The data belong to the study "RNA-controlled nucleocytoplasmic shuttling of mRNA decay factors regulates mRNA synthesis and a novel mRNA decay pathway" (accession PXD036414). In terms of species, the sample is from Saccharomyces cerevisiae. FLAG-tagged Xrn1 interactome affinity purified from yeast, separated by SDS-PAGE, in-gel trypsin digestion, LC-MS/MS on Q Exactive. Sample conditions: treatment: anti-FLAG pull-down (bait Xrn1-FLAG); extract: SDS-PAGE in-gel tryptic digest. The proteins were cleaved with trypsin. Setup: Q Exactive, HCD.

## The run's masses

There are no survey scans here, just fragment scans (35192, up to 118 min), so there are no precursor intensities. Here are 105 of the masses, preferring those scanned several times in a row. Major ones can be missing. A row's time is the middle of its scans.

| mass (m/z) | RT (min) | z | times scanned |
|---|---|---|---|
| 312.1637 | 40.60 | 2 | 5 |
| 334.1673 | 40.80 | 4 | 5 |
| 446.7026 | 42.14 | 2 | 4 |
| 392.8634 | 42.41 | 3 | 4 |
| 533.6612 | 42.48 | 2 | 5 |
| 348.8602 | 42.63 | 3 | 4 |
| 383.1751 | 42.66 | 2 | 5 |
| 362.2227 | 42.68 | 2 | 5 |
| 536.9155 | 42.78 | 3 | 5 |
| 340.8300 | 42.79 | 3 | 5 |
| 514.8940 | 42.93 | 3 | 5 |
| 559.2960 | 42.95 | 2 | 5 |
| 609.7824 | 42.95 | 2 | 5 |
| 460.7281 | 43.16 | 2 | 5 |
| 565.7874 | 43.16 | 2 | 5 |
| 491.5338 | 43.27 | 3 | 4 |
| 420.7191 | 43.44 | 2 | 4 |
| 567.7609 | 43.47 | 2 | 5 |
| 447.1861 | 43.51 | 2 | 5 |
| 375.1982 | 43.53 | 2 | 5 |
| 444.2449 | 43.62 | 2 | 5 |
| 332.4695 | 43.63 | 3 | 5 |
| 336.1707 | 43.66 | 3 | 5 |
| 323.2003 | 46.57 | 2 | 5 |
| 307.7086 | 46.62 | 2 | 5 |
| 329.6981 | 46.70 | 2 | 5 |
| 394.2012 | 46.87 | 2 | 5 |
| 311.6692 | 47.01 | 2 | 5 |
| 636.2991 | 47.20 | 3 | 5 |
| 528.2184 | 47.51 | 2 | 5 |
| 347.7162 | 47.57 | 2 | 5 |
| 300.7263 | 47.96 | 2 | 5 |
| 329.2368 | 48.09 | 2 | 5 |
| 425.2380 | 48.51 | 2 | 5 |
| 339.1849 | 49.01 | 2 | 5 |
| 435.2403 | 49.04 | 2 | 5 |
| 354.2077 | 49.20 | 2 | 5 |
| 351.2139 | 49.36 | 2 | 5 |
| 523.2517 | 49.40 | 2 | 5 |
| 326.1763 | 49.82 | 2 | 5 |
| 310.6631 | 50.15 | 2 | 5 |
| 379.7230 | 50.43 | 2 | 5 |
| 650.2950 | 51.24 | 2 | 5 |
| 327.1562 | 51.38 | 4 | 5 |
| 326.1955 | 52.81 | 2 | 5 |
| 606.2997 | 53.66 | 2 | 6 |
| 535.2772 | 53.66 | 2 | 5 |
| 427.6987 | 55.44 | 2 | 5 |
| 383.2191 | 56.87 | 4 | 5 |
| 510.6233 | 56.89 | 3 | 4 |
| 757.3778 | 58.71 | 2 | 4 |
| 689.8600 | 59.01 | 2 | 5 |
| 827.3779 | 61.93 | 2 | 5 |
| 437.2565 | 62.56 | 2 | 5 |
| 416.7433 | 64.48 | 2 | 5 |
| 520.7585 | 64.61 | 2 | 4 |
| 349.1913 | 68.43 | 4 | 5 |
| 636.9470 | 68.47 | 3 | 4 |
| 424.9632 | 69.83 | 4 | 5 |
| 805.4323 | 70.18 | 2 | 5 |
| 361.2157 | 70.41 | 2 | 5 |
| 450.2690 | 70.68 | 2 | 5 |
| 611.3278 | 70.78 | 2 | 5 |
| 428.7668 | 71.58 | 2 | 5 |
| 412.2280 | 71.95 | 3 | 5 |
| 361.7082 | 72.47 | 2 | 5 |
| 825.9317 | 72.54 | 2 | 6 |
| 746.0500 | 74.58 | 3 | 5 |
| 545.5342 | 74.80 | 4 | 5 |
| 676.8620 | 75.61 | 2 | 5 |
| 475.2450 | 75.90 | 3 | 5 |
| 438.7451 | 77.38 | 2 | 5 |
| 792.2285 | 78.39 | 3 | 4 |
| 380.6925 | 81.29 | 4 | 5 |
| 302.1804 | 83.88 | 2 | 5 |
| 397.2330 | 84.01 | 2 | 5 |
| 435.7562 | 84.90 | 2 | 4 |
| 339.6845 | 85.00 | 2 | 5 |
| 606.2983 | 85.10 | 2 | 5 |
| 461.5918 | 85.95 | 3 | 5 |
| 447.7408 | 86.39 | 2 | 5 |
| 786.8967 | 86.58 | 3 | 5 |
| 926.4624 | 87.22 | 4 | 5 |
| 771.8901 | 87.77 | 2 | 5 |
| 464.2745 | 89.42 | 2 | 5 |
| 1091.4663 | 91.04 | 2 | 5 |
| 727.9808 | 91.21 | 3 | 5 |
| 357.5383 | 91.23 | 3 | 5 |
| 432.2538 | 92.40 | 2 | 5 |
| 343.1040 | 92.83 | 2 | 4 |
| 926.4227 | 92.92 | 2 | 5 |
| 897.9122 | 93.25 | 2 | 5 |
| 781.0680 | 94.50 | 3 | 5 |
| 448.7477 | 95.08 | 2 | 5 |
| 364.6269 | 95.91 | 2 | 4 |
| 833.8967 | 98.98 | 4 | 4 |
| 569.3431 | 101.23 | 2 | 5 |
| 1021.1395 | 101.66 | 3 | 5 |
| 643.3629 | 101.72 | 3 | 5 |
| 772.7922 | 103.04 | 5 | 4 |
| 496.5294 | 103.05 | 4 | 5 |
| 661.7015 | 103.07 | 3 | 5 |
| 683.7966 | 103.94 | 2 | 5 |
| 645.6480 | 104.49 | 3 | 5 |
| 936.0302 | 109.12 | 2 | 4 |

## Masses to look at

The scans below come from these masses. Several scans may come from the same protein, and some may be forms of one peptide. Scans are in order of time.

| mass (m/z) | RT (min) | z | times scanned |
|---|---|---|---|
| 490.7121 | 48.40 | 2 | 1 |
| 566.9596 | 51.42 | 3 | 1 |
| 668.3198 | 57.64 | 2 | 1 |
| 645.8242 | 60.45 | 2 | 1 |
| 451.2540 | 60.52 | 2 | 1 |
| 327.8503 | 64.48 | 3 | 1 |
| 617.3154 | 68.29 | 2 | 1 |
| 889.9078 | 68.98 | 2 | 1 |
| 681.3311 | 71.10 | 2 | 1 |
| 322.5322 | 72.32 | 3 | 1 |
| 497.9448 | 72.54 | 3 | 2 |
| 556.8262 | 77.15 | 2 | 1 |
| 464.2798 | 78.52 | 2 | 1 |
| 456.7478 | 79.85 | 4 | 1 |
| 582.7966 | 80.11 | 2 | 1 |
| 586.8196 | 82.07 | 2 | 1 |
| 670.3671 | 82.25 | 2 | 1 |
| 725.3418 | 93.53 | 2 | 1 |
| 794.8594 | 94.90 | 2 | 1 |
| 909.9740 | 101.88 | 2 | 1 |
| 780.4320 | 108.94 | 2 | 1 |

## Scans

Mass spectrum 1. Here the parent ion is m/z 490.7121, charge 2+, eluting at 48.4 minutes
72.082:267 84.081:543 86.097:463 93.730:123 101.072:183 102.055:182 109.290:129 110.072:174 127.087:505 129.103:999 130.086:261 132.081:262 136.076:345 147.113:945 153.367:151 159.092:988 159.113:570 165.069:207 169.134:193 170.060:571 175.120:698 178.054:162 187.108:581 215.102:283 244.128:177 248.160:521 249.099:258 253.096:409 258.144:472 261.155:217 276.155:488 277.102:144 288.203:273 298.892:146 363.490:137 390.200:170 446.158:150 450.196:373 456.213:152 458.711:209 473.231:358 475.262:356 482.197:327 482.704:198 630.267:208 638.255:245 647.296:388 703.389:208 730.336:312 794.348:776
Leading candidate: WM(+15.99)QENEK
P(correct): 99%
Identified fragments:
72.082 267 none
84.081 543 Imm-K-NH3
86.097 463 none
93.730 123 none
101.072 183 Imm-Q
102.055 182 Imm-E
109.290 129 none
110.072 174 none
127.087 505 none
129.103 999 y1-H2O
130.086 261 y1-NH3
132.081 262 none
136.076 345 none
147.113 945 y1
153.367 151 none
159.092 988 Imm-W
159.113 570 none
165.069 207 none
169.134 193 none
170.060 571 none
175.120 698 none
178.054 162 none
187.108 581 none
215.102 283 none
244.128 177 none
248.160 521 none
249.099 258 none
253.096 409 none
258.144 472 y2-H2O
261.155 217 none
276.155 488 y2
277.102 144 none
288.203 273 none
298.892 146 none
363.490 137 none
390.200 170 y3
446.158 150 none
450.196 373 none
456.213 152 none
458.711 209 parent-CH4SO++
473.231 358 none
475.262 356 none
482.197 327 parent-NH3++
482.704 198 none
630.267 208 y5-NH3
638.255 245 none
647.296 388 y5
703.389 208 none
730.336 312 y6-CH4SO
794.348 776 y6

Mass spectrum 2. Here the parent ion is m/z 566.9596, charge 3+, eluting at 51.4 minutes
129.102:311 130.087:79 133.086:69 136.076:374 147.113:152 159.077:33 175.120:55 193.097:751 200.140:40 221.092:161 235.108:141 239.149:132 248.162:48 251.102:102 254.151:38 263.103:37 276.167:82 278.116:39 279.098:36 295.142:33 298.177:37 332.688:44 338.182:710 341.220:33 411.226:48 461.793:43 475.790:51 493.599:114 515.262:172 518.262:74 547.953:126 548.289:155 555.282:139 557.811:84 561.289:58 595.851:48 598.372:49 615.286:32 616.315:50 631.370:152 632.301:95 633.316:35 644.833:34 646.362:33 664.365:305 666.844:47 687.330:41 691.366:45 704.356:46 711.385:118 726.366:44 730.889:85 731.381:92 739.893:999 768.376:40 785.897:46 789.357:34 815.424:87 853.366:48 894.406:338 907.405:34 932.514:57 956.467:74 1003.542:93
Leading candidate: no reliable match

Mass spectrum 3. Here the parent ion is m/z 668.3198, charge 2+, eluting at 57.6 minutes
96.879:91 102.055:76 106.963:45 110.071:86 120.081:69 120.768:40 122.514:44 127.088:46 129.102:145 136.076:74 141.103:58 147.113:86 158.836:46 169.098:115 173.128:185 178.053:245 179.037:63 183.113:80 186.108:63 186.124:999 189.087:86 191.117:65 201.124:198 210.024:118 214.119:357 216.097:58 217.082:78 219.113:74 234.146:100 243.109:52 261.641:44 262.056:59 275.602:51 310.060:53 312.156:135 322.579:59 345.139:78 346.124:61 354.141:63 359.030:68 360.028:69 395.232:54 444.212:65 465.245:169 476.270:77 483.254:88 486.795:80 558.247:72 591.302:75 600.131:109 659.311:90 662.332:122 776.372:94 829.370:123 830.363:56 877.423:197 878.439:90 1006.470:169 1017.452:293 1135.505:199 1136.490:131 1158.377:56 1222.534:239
Leading candidate: ISEETNADIESK
P(correct): 99%
Identified fragments:
96.879 91 none
102.055 76 Imm-E
106.963 45 none
110.071 86 none
120.081 69 none
120.768 40 none
122.514 44 none
127.088 46 none
129.102 145 y1-H2O
136.076 74 none
141.103 58 none
147.113 86 y1
158.836 46 none
169.098 115 none
173.128 185 a2
178.053 245 none
179.037 63 none
183.113 80 b2-H2O
186.108 63 none
186.124 999 none
189.087 86 none
191.117 65 none
201.124 198 b2
210.024 118 none
214.119 357 none
216.097 58 none
217.082 78 none
219.113 74 none
234.146 100 y2
243.109 52 none
261.641 44 none
262.056 59 none
275.602 51 none
310.060 53 none
312.156 135 b3-H2O
322.579 59 none
345.139 78 int ETN
346.124 61 int SEE
354.141 63 none
359.030 68 none
360.028 69 none
395.232 54 none
444.212 65 none
465.245 169 none
476.270 77 y4
483.254 88 none
486.795 80 none
558.247 72 none
591.302 75 y5
600.131 109 none
659.311 90 parent-H2O++
662.332 122 y6
776.372 94 y7
829.370 123 none
830.363 56 none
877.423 197 y8
878.439 90 none
1006.470 169 y9
1017.452 293 none
1135.505 199 y10
1136.490 131 none
1158.377 56 none
1222.534 239 y11

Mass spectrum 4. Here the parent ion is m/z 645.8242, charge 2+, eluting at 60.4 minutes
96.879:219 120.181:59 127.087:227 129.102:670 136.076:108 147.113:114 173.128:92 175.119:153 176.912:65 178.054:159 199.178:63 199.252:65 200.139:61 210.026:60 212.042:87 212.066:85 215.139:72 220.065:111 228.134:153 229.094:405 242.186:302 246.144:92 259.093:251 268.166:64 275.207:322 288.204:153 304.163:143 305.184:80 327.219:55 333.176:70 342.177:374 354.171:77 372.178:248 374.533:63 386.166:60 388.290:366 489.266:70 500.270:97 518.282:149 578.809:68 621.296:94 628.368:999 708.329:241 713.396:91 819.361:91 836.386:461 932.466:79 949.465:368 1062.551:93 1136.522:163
Leading candidate: NNLLQSNSSASR
P(correct): 99%
Identified fragments:
96.879 219 none
120.181 59 none
127.087 227 none
129.102 670 none
136.076 108 none
147.113 114 none
173.128 92 none
175.119 153 y1
176.912 65 none
178.054 159 none
199.178 63 none
199.252 65 none
200.139 61 none
210.026 60 none
212.042 87 none
212.066 85 b2-NH3
215.139 72 none
220.065 111 none
228.134 153 none
229.094 405 b2
242.186 302 none
246.144 92 none
259.093 251 none
268.166 64 none
275.207 322 none
288.204 153 none
304.163 143 none
305.184 80 none
327.219 55 none
333.176 70 none
342.177 374 b3
354.171 77 none
372.178 248 none
374.533 63 none
386.166 60 none
388.290 366 none
489.266 70 none
500.270 97 none
518.282 149 none
578.809 68 none
621.296 94 y6
628.368 999 none
708.329 241 y7
713.396 91 none
819.361 91 y8-NH3
836.386 461 y8
932.466 79 none
949.465 368 y9
1062.551 93 y10
1136.522 163 none

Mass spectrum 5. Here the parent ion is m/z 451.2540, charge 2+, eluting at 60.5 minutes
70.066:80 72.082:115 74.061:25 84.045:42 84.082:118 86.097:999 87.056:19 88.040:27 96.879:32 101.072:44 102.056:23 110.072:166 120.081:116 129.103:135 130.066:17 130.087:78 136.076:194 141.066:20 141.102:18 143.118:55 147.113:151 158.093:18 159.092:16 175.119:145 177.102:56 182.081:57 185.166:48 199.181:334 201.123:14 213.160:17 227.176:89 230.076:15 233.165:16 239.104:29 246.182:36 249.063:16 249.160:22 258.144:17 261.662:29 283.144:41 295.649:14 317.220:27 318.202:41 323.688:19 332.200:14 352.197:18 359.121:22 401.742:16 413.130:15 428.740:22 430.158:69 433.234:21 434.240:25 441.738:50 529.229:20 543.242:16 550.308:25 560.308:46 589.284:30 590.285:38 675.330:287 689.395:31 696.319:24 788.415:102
Leading candidate: LLDNEAVK
P(correct): 99%
Identified fragments:
70.066 80 none
72.082 115 Imm-V
74.061 25 none
84.045 42 Imm-E-H2O
84.082 118 Imm-K-NH3
86.097 999 Imm-L/I
87.056 19 Imm-N
88.040 27 Imm-D
96.879 32 none
101.072 44 none
102.056 23 Imm-E
110.072 166 none
120.081 116 none
129.103 135 y1-H2O
130.066 17 none
130.087 78 y1-NH3
136.076 194 none
141.066 20 none
141.102 18 none
143.118 55 none
147.113 151 y1
158.093 18 none
159.092 16 none
175.119 145 none
177.102 56 none
182.081 57 none
185.166 48 none
199.181 334 a2
201.123 14 none
213.160 17 none
227.176 89 b2
230.076 15 int DN
233.165 16 none
239.104 29 none
246.182 36 y2
249.063 16 none
249.160 22 none
258.144 17 none
261.662 29 none
283.144 41 none
295.649 14 none
317.220 27 y3
318.202 41 none
323.688 19 none
332.200 14 none
352.197 18 none
359.121 22 int DNE
401.742 16 none
413.130 15 none
428.740 22 none
430.158 69 int DNEA
433.234 21 none
434.240 25 none
441.738 50 none
529.229 20 none
543.242 16 none
550.308 25 none
560.308 46 y5
589.284 30 none
590.285 38 none
675.330 287 y6
689.395 31 none
696.319 24 none
788.415 102 y7

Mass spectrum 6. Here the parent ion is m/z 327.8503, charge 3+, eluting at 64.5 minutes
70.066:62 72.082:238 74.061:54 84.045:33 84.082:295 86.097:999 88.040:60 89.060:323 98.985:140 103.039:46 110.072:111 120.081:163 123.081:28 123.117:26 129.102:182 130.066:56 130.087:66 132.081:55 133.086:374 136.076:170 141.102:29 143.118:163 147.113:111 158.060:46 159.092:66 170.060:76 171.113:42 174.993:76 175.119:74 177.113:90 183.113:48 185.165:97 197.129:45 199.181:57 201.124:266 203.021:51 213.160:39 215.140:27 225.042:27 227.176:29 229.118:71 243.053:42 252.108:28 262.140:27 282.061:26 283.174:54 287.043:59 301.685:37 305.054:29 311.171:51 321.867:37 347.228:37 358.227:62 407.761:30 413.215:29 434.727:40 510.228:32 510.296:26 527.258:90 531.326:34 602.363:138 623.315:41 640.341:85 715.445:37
Leading candidate: LDLINHEK
P(correct): 99%
Identified fragments:
70.066 62 none
72.082 238 none
74.061 54 y1++
84.045 33 Imm-E-H2O
84.082 295 Imm-K-NH3
86.097 999 Imm-L/I
88.040 60 Imm-D
89.060 323 none
98.985 140 none
103.039 46 none
110.072 111 Imm-H
120.081 163 none
123.081 28 none
123.117 26 none
129.102 182 y1-H2O
130.066 56 y2-NH3++
130.087 66 y1-NH3
132.081 55 none
133.086 374 none
136.076 170 none
141.102 29 none
143.118 163 none
147.113 111 y1
158.060 46 none
159.092 66 none
170.060 76 none
171.113 42 none
174.993 76 none
175.119 74 none
177.113 90 none
183.113 48 none
185.165 97 none
197.129 45 none
199.181 57 none
201.124 266 a2
203.021 51 none
213.160 39 none
215.140 27 none
225.042 27 none
227.176 29 none
229.118 71 b2
243.053 42 none
252.108 28 none
262.140 27 none
282.061 26 none
283.174 54 none
287.043 59 none
301.685 37 none
305.054 29 none
311.171 51 none
321.867 37 none
347.228 37 none
358.227 62 none
407.761 30 none
413.215 29 y3
434.727 40 y7++
510.228 32 y4-NH3
510.296 26 none
527.258 90 y4
531.326 34 none
602.363 138 none
623.315 41 y5-NH3
640.341 85 y5
715.445 37 none

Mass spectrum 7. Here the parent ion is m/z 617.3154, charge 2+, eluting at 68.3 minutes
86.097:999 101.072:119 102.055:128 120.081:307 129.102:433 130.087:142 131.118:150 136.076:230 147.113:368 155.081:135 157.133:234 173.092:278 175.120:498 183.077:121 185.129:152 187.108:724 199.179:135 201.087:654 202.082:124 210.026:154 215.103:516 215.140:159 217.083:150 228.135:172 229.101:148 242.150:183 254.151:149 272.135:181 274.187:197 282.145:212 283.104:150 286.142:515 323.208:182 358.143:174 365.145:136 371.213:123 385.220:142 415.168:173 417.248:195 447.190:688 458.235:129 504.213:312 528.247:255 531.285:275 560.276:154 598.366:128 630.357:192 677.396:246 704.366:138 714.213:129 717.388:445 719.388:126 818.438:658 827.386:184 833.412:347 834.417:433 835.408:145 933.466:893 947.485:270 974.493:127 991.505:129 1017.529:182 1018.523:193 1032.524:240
Leading candidate: EAVDTSVNLER as its M+1 isotope
P(correct): 99%
Identified fragments:
86.097 999 Imm-L/I
101.072 119 none
102.055 128 a1
120.081 307 none
129.102 433 none
130.087 142 none
131.118 150 none
136.076 230 none
147.113 368 none
155.081 135 none
157.133 234 none
173.092 278 a2
175.120 498 y1
183.077 121 b2-H2O
185.129 152 none
187.108 724 none
199.179 135 none
201.087 654 b2
202.082 124 none
210.026 154 none
215.103 516 none
215.140 159 none
217.083 150 none
228.135 172 none
229.101 148 none
242.150 183 none
254.151 149 none
272.135 181 none
274.187 197 none
282.145 212 b3-H2O
283.104 150 none
286.142 515 int AVD
323.208 182 none
358.143 174 none
365.145 136 none
371.213 123 none
385.220 142 none
415.168 173 none
417.248 195 y3
447.190 688 none
458.235 129 y8-H2O++
504.213 312 none
528.247 255 none
531.285 275 y4
560.276 154 none
598.366 128 none
630.357 192 y5
677.396 246 none
704.366 138 none
714.213 129 none
717.388 445 y6
719.388 126 none
818.438 658 y7
827.386 184 none
833.412 347 none
834.417 433 none
835.408 145 none
933.466 893 y8
947.485 270 none
974.493 127 none
991.505 129 none
1017.529 182 none
1018.523 193 none
1032.524 240 y9

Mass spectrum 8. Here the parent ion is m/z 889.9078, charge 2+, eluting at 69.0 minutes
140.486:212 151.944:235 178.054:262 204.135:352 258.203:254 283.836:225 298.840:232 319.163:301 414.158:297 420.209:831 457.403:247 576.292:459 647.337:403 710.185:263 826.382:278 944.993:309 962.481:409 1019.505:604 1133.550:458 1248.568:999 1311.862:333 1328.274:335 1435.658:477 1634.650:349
Leading candidate: TENSVDNGSDLAGVTDGK
P(correct): 99%
Identified fragments:
140.486 212 none
151.944 235 none
178.054 262 none
204.135 352 y2
258.203 254 none
283.836 225 none
298.840 232 none
319.163 301 y3
414.158 297 b4-H2O
420.209 831 y4
457.403 247 none
576.292 459 y6
647.337 403 y7
710.185 263 none
826.382 278 none
944.993 309 none
962.481 409 y10
1019.505 604 y11
1133.550 458 y12
1248.568 999 y13
1311.862 333 none
1328.274 335 none
1435.658 477 none
1634.650 349 none

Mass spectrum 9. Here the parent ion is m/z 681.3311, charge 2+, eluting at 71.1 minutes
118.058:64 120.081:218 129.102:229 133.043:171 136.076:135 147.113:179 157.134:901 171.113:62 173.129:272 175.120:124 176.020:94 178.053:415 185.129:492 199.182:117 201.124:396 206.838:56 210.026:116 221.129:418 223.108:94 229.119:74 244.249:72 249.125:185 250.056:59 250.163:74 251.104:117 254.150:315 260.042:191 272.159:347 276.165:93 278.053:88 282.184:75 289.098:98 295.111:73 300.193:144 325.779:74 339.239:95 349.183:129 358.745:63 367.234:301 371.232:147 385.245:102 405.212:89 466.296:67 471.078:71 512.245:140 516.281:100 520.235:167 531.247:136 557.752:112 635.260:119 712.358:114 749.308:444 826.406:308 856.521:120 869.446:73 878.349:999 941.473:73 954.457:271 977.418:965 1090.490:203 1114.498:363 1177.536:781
Leading candidate: AISLVENDDETR
P(correct): 99%
Identified fragments:
118.058 64 none
120.081 218 none
129.102 229 none
133.043 171 none
136.076 135 none
147.113 179 none
157.134 901 a2
171.113 62 none
173.129 272 int IS-CO
175.120 124 y1
176.020 94 none
178.053 415 none
185.129 492 b2
199.182 117 none
201.124 396 int IS
206.838 56 none
210.026 116 none
221.129 418 none
223.108 94 none
229.119 74 int VE
244.249 72 none
249.125 185 none
250.056 59 none
250.163 74 none
251.104 117 none
254.150 315 b3-H2O
260.042 191 none
272.159 347 b3
276.165 93 y2
278.053 88 none
282.184 75 int SLV-H2O
289.098 98 none
295.111 73 none
300.193 144 int SLV
325.779 74 none
339.239 95 none
349.183 129 none
358.745 63 none
367.234 301 b4-H2O
371.232 147 none
385.245 102 b4
405.212 89 y3
466.296 67 b5-H2O
471.078 71 none
512.245 140 none
516.281 100 none
520.235 167 y4
531.247 136 none
557.752 112 none
635.260 119 y5
712.358 114 none
749.308 444 y6
826.406 308 none
856.521 120 none
869.446 73 none
878.349 999 y7
941.473 73 none
954.457 271 none
977.418 965 y8
1090.490 203 y9
1114.498 363 none
1177.536 781 y10

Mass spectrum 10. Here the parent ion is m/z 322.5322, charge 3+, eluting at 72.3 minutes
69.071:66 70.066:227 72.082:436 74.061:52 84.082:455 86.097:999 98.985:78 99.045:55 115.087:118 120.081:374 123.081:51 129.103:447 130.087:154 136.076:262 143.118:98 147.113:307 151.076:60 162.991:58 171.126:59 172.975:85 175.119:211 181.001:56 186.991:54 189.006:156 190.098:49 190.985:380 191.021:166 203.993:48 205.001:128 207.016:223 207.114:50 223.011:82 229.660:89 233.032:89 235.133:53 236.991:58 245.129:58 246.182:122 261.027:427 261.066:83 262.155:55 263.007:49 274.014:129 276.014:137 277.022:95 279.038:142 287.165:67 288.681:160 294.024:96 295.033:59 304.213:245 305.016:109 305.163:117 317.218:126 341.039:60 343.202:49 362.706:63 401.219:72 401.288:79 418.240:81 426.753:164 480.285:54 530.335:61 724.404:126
Leading candidate: IKPFYAVK
P(correct): 99%
Identified fragments:
69.071 66 none
70.066 227 Imm-P
72.082 436 Imm-V
74.061 52 y1++
84.082 455 Imm-K-NH3
86.097 999 Imm-L/I
98.985 78 none
99.045 55 none
115.087 118 none
120.081 374 Imm-F
123.081 51 none
129.103 447 y1-H2O
130.087 154 y1-NH3
136.076 262 Imm-Y
143.118 98 none
147.113 307 y1
151.076 60 none
162.991 58 none
171.126 59 none
172.975 85 none
175.119 211 none
181.001 56 none
186.991 54 none
189.006 156 none
190.098 49 none
190.985 380 none
191.021 166 none
203.993 48 none
205.001 128 none
207.016 223 none
207.114 50 none
223.011 82 none
229.660 89 none
233.032 89 none
235.133 53 none
236.991 58 none
245.129 58 none
246.182 122 y2
261.027 427 none
261.066 83 none
262.155 55 none
263.007 49 none
274.014 129 none
276.014 137 none
277.022 95 none
279.038 142 none
287.165 67 none
288.681 160 none
294.024 96 none
295.033 59 none
304.213 245 none
305.016 109 none
305.163 117 none
317.218 126 y3
341.039 60 none
343.202 49 none
362.706 63 y6++
401.219 72 none
401.288 79 none
418.240 81 y7-NH3++
426.753 164 y7++
480.285 54 y4
530.335 61 none
724.404 126 y6

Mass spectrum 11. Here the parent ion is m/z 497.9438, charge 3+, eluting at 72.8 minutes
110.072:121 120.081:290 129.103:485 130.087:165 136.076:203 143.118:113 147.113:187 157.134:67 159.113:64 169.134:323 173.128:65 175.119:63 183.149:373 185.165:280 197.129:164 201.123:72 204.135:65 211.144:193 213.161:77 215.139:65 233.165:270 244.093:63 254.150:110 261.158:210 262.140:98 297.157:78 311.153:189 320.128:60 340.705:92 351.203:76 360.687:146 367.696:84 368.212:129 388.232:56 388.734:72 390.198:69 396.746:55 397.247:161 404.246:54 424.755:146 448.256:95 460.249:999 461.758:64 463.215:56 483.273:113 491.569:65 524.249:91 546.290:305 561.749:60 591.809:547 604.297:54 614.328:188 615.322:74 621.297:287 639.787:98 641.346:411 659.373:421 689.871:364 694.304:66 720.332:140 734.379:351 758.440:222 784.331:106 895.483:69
Leading candidate: LPVGETHVLGVQDK
P(correct): 99%
Identified fragments:
110.072 121 Imm-H
120.081 290 none
129.103 485 y1-H2O
130.087 165 y1-NH3
136.076 203 none
143.118 113 none
147.113 187 y1
157.134 67 none
159.113 64 none
169.134 323 none
173.128 65 none
175.119 63 none
183.149 373 a2
185.165 280 none
197.129 164 none
201.123 72 none
204.135 65 none
211.144 193 b2
213.161 77 none
215.139 65 none
233.165 270 none
244.093 63 none
254.150 110 int PVG
261.158 210 none
262.140 98 y2
297.157 78 none
311.153 189 none
320.128 60 none
340.705 92 none
351.203 76 none
360.687 146 none
367.696 84 b7++
368.212 129 none
388.232 56 none
388.734 72 none
390.198 69 y3
396.746 55 none
397.247 161 none
404.246 54 none
424.755 146 none
448.256 95 y8++
460.249 999 y13+++
461.758 64 none
463.215 56 none
483.273 113 none
491.569 65 none
524.249 91 none
546.290 305 y5
561.749 60 none
591.809 547 y11++
604.297 54 none
614.328 188 none
615.322 74 none
621.297 287 int PVGETH
639.787 98 none
641.346 411 y12++
659.373 421 y6
689.871 364 y13++
694.304 66 none
720.332 140 none
734.379 351 b7
758.440 222 y7
784.331 106 none
895.483 69 none

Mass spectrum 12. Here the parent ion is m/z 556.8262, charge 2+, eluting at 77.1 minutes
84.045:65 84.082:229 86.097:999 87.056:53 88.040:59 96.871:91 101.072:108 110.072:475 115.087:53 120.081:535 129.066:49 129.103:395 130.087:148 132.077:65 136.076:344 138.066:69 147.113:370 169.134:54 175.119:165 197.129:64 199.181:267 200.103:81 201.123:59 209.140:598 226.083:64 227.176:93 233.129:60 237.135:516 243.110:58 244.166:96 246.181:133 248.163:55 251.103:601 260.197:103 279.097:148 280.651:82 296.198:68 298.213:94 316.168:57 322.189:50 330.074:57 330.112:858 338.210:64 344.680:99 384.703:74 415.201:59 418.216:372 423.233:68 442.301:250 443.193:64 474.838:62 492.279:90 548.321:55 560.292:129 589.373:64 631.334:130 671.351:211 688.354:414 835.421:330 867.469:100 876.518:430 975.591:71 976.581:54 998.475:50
Leading candidate: HVTSVFPVVK
P(correct): 99%
Identified fragments:
84.045 65 none
84.082 229 Imm-K-NH3
86.097 999 none
87.056 53 none
88.040 59 none
96.871 91 none
101.072 108 none
110.072 475 Imm-H
115.087 53 none
120.081 535 Imm-F
129.066 49 none
129.103 395 y1-H2O
130.087 148 y1-NH3
132.077 65 none
136.076 344 none
138.066 69 none
147.113 370 y1
169.134 54 none
175.119 165 none
197.129 64 none
199.181 267 none
200.103 81 none
201.123 59 none
209.140 598 a2
226.083 64 none
227.176 93 none
233.129 60 none
237.135 516 b2
243.110 58 none
244.166 96 none
246.181 133 y2
248.163 55 none
251.103 601 none
260.197 103 none
279.097 148 none
280.651 82 none
296.198 68 int PVV
298.213 94 none
316.168 57 none
322.189 50 none
330.074 57 none
330.112 858 none
338.210 64 none
344.680 99 none
384.703 74 b7++
415.201 59 none
418.216 372 none
423.233 68 none
442.301 250 y4
443.193 64 none
474.838 62 none
492.279 90 none
548.321 55 parent-NH3++
560.292 129 none
589.373 64 y5
631.334 130 none
671.351 211 b6
688.354 414 none
835.421 330 none
867.469 100 b8
876.518 430 y8
975.591 71 y9
976.581 54 none
998.475 50 none

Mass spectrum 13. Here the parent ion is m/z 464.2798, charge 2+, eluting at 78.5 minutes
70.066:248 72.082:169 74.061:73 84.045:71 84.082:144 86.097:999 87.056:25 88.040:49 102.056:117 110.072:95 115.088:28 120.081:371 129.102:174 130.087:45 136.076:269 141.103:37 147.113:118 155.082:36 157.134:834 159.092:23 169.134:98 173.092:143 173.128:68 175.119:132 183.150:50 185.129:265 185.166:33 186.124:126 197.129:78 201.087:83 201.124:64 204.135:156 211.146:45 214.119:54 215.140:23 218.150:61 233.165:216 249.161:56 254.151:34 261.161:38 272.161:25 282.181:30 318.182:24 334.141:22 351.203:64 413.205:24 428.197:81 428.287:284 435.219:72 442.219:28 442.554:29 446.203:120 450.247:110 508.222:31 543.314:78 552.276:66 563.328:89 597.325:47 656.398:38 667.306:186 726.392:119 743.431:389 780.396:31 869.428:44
Leading candidate: AISIDPIAK
P(correct): 99%
Identified fragments:
70.066 248 Imm-P
72.082 169 none
74.061 73 none
84.045 71 none
84.082 144 Imm-K-NH3
86.097 999 Imm-L/I
87.056 25 none
88.040 49 Imm-D
102.056 117 none
110.072 95 none
115.088 28 none
120.081 371 none
129.102 174 y1-H2O
130.087 45 y1-NH3
136.076 269 none
141.103 37 none
147.113 118 y1
155.082 36 none
157.134 834 a2
159.092 23 none
169.134 98 none
173.092 143 none
173.128 68 none
175.119 132 none
183.150 50 int PI-CO
185.129 265 b2
185.166 33 none
186.124 126 none
197.129 78 none
201.087 83 none
201.124 64 y2-NH3
204.135 156 none
211.146 45 int PI
214.119 54 none
215.140 23 none
218.150 61 y2
233.165 216 none
249.161 56 none
254.151 34 b3-H2O
261.161 38 none
272.161 25 b3
282.181 30 int PIA
318.182 24 none
334.141 22 none
351.203 64 none
413.205 24 int SIDP
428.197 81 none
428.287 284 y4
435.219 72 none
442.219 28 none
442.554 29 none
446.203 120 none
450.247 110 none
508.222 31 none
543.314 78 y5
552.276 66 none
563.328 89 none
597.325 47 b6
656.398 38 y6
667.306 186 none
726.392 119 none
743.431 389 y7
780.396 31 none
869.428 44 none

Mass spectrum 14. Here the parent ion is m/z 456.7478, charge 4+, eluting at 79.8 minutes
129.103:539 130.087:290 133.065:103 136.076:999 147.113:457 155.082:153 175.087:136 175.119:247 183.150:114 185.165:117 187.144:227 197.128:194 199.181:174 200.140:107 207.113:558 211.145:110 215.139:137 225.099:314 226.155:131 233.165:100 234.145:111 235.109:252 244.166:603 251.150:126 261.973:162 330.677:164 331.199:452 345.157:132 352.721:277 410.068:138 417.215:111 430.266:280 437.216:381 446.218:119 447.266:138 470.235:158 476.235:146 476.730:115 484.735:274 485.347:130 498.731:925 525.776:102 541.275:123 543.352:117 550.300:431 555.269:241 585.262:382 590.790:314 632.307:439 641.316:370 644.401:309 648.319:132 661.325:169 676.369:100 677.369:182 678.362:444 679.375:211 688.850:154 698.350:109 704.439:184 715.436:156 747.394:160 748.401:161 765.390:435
Leading candidate: SHKDYVEHIATLVSPK
P(correct): 99%
Identified fragments:
129.103 539 y1-H2O
130.087 290 y1-NH3
133.065 103 none
136.076 999 Imm-Y
147.113 457 y1
155.082 153 none
175.087 136 none
175.119 247 none
183.150 114 none
185.165 117 none
187.144 227 int TL-CO
197.128 194 int TL-H2O
199.181 174 none
200.140 107 none
207.113 558 none
211.145 110 none
215.139 137 int TL
225.099 314 b2
226.155 131 y2-H2O
233.165 100 none
234.145 111 none
235.109 252 none
244.166 603 y2
251.150 126 int HI
261.973 162 none
330.677 164 none
331.199 452 y3
345.157 132 none
352.721 277 none
410.068 138 none
417.215 111 none
430.266 280 y4
437.216 381 none
446.218 119 none
447.266 138 none
470.235 158 none
476.235 146 none
476.730 115 none
484.735 274 none
485.347 130 none
498.731 925 b8++
525.776 102 none
541.275 123 none
543.352 117 y5
550.300 431 none
555.269 241 b9++
585.262 382 none
590.790 314 b10++
632.307 439 b11-H2O++
641.316 370 b11++
644.401 309 y6
648.319 132 none
661.325 169 none
676.369 100 none
677.369 182 none
678.362 444 none
679.375 211 none
688.850 154 b12-H2O++
698.350 109 none
704.439 184 none
715.436 156 y7
747.394 160 b13++
748.401 161 none
765.390 435 none

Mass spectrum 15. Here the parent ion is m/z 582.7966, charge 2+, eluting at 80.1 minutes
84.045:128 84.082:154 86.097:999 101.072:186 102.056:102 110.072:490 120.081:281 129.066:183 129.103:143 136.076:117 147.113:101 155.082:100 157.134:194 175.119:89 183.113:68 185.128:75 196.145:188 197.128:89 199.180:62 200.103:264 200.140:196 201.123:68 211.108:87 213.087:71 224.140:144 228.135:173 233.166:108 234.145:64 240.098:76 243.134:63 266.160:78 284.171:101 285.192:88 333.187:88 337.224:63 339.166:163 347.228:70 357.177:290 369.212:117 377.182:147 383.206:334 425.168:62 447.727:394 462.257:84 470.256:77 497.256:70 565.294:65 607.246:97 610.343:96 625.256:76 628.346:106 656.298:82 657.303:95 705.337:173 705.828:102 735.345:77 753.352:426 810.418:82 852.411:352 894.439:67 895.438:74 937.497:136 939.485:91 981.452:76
Leading candidate: QLAVLC(+57.02)MSSR
P(correct): 45%
Identified fragments:
84.045 128 Imm-Q-NH3
84.082 154 none
86.097 999 Imm-L/I
101.072 186 a1
102.056 102 none
110.072 490 none
120.081 281 none
129.066 183 none
129.103 143 none
136.076 117 none
147.113 101 none
155.082 100 none
157.134 194 none
175.119 89 y1
183.113 68 none
185.128 75 none
196.145 188 none
197.128 89 none
199.180 62 none
200.103 264 none
200.140 196 none
201.123 68 none
211.108 87 none
213.087 71 none
224.140 144 b2-H2O
228.135 173 none
233.166 108 none
234.145 64 none
240.098 76 none
243.134 63 none
266.160 78 none
284.171 101 none
285.192 88 a3
333.187 88 none
337.224 63 none
339.166 163 none
347.228 70 none
357.177 290 none
369.212 117 none
377.182 147 none
383.206 334 none
425.168 62 none
447.727 394 none
462.257 84 none
470.256 77 none
497.256 70 none
565.294 65 none
607.246 97 none
610.343 96 none
625.256 76 none
628.346 106 none
656.298 82 none
657.303 95 none
705.337 173 none
705.828 102 none
735.345 77 none
753.352 426 y6
810.418 82 none
852.411 352 y7
894.439 67 none
895.438 74 none
937.497 136 none
939.485 91 none
981.452 76 none

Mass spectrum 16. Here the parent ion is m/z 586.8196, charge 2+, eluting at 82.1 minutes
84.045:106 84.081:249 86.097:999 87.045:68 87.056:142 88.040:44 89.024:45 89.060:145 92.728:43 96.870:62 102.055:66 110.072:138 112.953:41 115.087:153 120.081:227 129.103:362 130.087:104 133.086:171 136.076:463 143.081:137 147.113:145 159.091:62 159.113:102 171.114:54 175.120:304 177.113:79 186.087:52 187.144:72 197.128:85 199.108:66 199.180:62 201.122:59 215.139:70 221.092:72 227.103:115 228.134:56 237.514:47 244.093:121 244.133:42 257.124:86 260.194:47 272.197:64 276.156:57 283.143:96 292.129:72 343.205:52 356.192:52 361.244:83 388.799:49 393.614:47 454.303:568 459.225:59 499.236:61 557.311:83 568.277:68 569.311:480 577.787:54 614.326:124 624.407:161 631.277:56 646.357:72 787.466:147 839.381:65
Leading candidate: AANEYGLPPLK
P(correct): 99%
Identified fragments:
84.045 106 Imm-E-H2O
84.081 249 Imm-K-NH3
86.097 999 Imm-L/I
87.045 68 none
87.056 142 Imm-N
88.040 44 none
89.024 45 none
89.060 145 none
92.728 43 none
96.870 62 none
102.055 66 Imm-E
110.072 138 none
112.953 41 none
115.087 153 a2
120.081 227 none
129.103 362 y1-H2O
130.087 104 y1-NH3
133.086 171 none
136.076 463 Imm-Y
143.081 137 b2
147.113 145 y1
159.091 62 none
159.113 102 none
171.114 54 none
175.120 304 none
177.113 79 none
186.087 52 none
187.144 72 none
197.128 85 none
199.108 66 none
199.180 62 none
201.122 59 none
215.139 70 none
221.092 72 none
227.103 115 none
228.134 56 none
237.514 47 none
244.093 121 none
244.133 42 none
257.124 86 b3
260.194 47 y2
272.197 64 none
276.156 57 none
283.143 96 none
292.129 72 none
343.205 52 none
356.192 52 none
361.244 83 none
388.799 49 none
393.614 47 none
454.303 568 y4
459.225 59 none
499.236 61 none
557.311 83 none
568.277 68 none
569.311 480 none
577.787 54 none
614.326 124 none
624.407 161 y6
631.277 56 none
646.357 72 none
787.466 147 y7
839.381 65 none

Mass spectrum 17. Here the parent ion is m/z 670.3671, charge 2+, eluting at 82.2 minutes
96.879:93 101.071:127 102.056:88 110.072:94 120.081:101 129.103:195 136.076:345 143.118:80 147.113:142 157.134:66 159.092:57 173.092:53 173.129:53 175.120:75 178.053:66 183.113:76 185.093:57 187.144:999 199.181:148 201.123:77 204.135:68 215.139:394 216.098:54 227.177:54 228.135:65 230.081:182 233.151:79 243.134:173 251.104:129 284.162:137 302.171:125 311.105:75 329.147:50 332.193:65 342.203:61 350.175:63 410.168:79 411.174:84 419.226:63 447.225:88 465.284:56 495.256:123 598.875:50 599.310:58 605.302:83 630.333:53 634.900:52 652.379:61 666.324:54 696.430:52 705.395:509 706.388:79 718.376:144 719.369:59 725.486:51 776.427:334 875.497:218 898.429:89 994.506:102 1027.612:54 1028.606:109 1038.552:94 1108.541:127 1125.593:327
Leading candidate: TISYVAPIYQGK
P(correct): 99%
Identified fragments:
96.879 93 none
101.071 127 Imm-Q
102.056 88 none
110.072 94 none
120.081 101 none
129.103 195 y1-H2O
136.076 345 Imm-Y
143.118 80 none
147.113 142 y1
157.134 66 none
159.092 57 none
173.092 53 none
173.129 53 int IS-CO
175.120 75 none
178.053 66 none
183.113 76 int IS-H2O
185.093 57 none
187.144 999 a2
199.181 148 none
201.123 77 int IS
204.135 68 y2
215.139 394 b2
216.098 54 none
227.177 54 none
228.135 65 none
230.081 182 none
233.151 79 none
243.134 173 none
251.104 129 int SY
284.162 137 b3-H2O
302.171 125 b3
311.105 75 none
329.147 50 none
332.193 65 y3
342.203 61 none
350.175 63 none
410.168 79 none
411.174 84 none
419.226 63 none
447.225 88 b4-H2O
465.284 56 none
495.256 123 y4
598.875 50 none
599.310 58 none
605.302 83 none
630.333 53 none
634.900 52 none
652.379 61 none
666.324 54 none
696.430 52 none
705.395 509 y6
706.388 79 none
718.376 144 none
719.369 59 none
725.486 51 none
776.427 334 y7
875.497 218 y8
898.429 89 none
994.506 102 none
1027.612 54 none
1028.606 109 none
1038.552 94 y9
1108.541 127 none
1125.593 327 y10

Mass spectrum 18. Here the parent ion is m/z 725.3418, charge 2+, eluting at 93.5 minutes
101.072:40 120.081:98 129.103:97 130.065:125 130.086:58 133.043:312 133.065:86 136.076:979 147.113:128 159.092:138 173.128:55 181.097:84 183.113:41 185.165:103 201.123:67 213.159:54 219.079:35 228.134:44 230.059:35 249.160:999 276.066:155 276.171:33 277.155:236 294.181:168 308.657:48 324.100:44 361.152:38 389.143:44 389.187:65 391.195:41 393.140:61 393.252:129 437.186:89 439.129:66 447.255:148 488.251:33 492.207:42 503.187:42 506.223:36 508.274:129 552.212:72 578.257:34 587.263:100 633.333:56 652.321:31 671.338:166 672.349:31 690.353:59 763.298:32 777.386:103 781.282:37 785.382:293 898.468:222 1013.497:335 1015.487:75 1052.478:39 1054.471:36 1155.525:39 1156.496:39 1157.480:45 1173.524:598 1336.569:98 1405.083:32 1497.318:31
Leading candidate: LYC(+57.02)DINYDVFK
P(correct): 99%
Identified fragments:
101.072 40 none
120.081 98 Imm-F
129.103 97 y1-H2O
130.065 125 none
130.086 58 y1-NH3
133.043 312 Imm-C(cam)
133.065 86 none
136.076 979 Imm-Y
147.113 128 y1
159.092 138 none
173.128 55 none
181.097 84 none
183.113 41 none
185.165 103 none
201.123 67 none
213.159 54 none
219.079 35 none
228.134 44 int IN
230.059 35 none
249.160 999 a2
276.066 155 int C(+57.02)D
276.171 33 y2-H2O
277.155 236 b2
294.181 168 y2
308.657 48 none
324.100 44 int YC(+57.02)
361.152 38 none
389.143 44 none
389.187 65 none
391.195 41 int INY
393.140 61 int NYD
393.252 129 y3
437.186 89 b3
439.129 66 int YC(+57.02)D
447.255 148 none
488.251 33 none
492.207 42 int NYDV
503.187 42 none
506.223 36 int DINY
508.274 129 y4
552.212 72 b4
578.257 34 y9-H2O++
587.263 100 y9++
633.333 56 none
652.321 31 none
671.338 166 y5
672.349 31 none
690.353 59 none
763.298 32 none
777.386 103 none
781.282 37 none
785.382 293 y6
898.468 222 y7
1013.497 335 y8
1015.487 75 none
1052.478 39 none
1054.471 36 none
1155.525 39 y9-H2O
1156.496 39 b9
1157.480 45 none
1173.524 598 y9
1336.569 98 none
1405.083 32 none
1497.318 31 none

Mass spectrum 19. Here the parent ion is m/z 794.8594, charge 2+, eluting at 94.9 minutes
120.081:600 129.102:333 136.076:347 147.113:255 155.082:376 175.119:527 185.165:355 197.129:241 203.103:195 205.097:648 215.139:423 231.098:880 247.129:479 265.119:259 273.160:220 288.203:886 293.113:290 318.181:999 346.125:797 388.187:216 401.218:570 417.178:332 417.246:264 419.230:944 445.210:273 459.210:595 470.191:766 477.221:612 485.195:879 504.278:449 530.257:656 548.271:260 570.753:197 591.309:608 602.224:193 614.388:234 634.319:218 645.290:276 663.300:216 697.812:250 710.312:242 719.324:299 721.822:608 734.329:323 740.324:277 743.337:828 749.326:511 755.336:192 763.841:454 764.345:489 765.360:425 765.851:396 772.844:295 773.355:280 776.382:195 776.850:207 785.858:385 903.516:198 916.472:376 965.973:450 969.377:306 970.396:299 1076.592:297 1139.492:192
Leading candidate: unidentified

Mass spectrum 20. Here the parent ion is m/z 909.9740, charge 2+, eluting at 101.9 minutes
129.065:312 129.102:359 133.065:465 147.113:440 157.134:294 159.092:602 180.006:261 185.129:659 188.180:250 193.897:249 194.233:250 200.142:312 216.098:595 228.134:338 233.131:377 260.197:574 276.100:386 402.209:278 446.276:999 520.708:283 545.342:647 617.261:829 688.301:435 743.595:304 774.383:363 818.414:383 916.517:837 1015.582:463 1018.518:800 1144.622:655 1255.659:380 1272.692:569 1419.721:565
Leading candidate: LASQM(+15.99)QEVEEIVWLK
P(correct): 99%
Identified fragments:
129.065 312 none
129.102 359 y1-H2O
133.065 465 none
147.113 440 y1
157.134 294 a2
159.092 602 Imm-W
180.006 261 none
185.129 659 b2
188.180 250 none
193.897 249 none
194.233 250 none
200.142 312 none
216.098 595 int SQ
228.134 338 none
233.131 377 none
260.197 574 y2
276.100 386 int QM(+15.99)
402.209 278 none
446.276 999 y3
520.708 283 none
545.342 647 y4
617.261 829 none
688.301 435 none
743.595 304 none
774.383 363 none
818.414 383 none
916.517 837 y7
1015.582 463 y8
1018.518 800 none
1144.622 655 y9
1255.659 380 y10-NH3
1272.692 569 y10
1419.721 565 y11

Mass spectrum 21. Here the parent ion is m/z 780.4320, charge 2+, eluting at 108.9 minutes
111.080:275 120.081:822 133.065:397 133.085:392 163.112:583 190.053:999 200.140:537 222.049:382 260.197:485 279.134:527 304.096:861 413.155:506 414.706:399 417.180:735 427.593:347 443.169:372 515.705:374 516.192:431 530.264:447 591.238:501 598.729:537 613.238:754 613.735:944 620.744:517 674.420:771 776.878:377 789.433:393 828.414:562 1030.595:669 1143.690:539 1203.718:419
Leading candidate: (+42.01)-M(+15.99)NILLQDPFAVLK
P(correct): 99%
Identified fragments:
111.080 275 none
120.081 822 Imm-F
133.065 397 none
133.085 392 none
163.112 583 none
190.053 999 b1
200.140 537 none
222.049 382 none
260.197 485 y2
279.134 527 none
304.096 861 b2
413.155 506 none
414.706 399 none
417.180 735 b3
427.593 347 none
443.169 372 none
515.705 374 none
516.192 431 none
530.264 447 b4
591.238 501 none
598.729 537 none
613.238 754 none
613.735 944 none
620.744 517 none
674.420 771 y6
776.878 377 none
789.433 393 none
828.414 562 none
1030.595 669 y9
1143.690 539 none
1203.718 419 none

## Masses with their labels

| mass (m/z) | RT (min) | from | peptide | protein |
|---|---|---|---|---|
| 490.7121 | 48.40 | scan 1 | WM(+15.99)QENEK | KRE2 |
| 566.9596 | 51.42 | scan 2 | unknown | - |
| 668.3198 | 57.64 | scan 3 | ISEETNADIESK | THO2 |
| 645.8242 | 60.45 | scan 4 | NNLLQSNSSASR | TAF1 |
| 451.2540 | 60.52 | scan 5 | LLDNEAVK | TAF1 |
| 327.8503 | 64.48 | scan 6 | LDLINHEK | TAF1 |
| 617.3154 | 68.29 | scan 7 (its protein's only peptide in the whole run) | EAVDTSVNLER as its M+1 isotope | PSD2 (rests on one peptide) |
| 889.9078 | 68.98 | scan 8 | TENSVDNGSDLAGVTDGK | TAF1 |
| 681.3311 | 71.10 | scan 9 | AISLVENDDETR | THO2 |
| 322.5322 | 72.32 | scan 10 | IKPFYAVK | SPE1 |
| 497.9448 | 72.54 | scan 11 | LPVGETHVLGVQDK | TAF1 |
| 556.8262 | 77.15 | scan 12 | HVTSVFPVVK | THO2 |
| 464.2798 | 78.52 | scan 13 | AISIDPIAK | TAF1 |
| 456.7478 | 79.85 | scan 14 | SHKDYVEHIATLVSPK | MNN2 |
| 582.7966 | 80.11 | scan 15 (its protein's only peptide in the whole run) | QLAVLC(+57.02)MSSR (only a guess) | MAL33, if the peptide is right (rests on one peptide) |
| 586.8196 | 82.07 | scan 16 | AANEYGLPPLK | SPE1 |
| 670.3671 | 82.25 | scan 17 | TISYVAPIYQGK | TAF1 |
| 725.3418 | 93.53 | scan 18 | LYC(+57.02)DINYDVFK | KRE2 |
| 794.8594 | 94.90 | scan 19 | unknown | - |
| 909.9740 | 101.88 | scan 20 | LASQM(+15.99)QEVEEIVWLK | SQT1 |
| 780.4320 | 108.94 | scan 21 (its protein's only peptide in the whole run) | (+42.01)-M(+15.99)NILLQDPFAVLK | SWD1 (rests on one peptide) |

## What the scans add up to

- Scans 1 and 18: 2 peptides of Glycolipid 2-alpha-mannosyltransferase (KRE2, P27809). These scans cover residues 252-269 of its 442 residues.
- Scans 3, 9 and 12: 3 peptides of THO complex subunit 2 (THO2, P53552). These scans cover residues 379-390, 1150-1159 and 1317-1328 of its 1597 residues.
- Scans 4, 5, 6, 8, 11, 13 and 17: 7 peptides of Transcription initiation factor TFIID subunit 1 (TAF1, P46677). These scans cover residues 199-206, 269-292, 583-596, 698-706, 744-751 and 1008-1025 of its 1066 residues.
- Scans 10 and 16: 2 peptides of Ornithine decarboxylase (SPE1, P08432). These scans cover residues 109-116 and 269-279 of its 466 residues.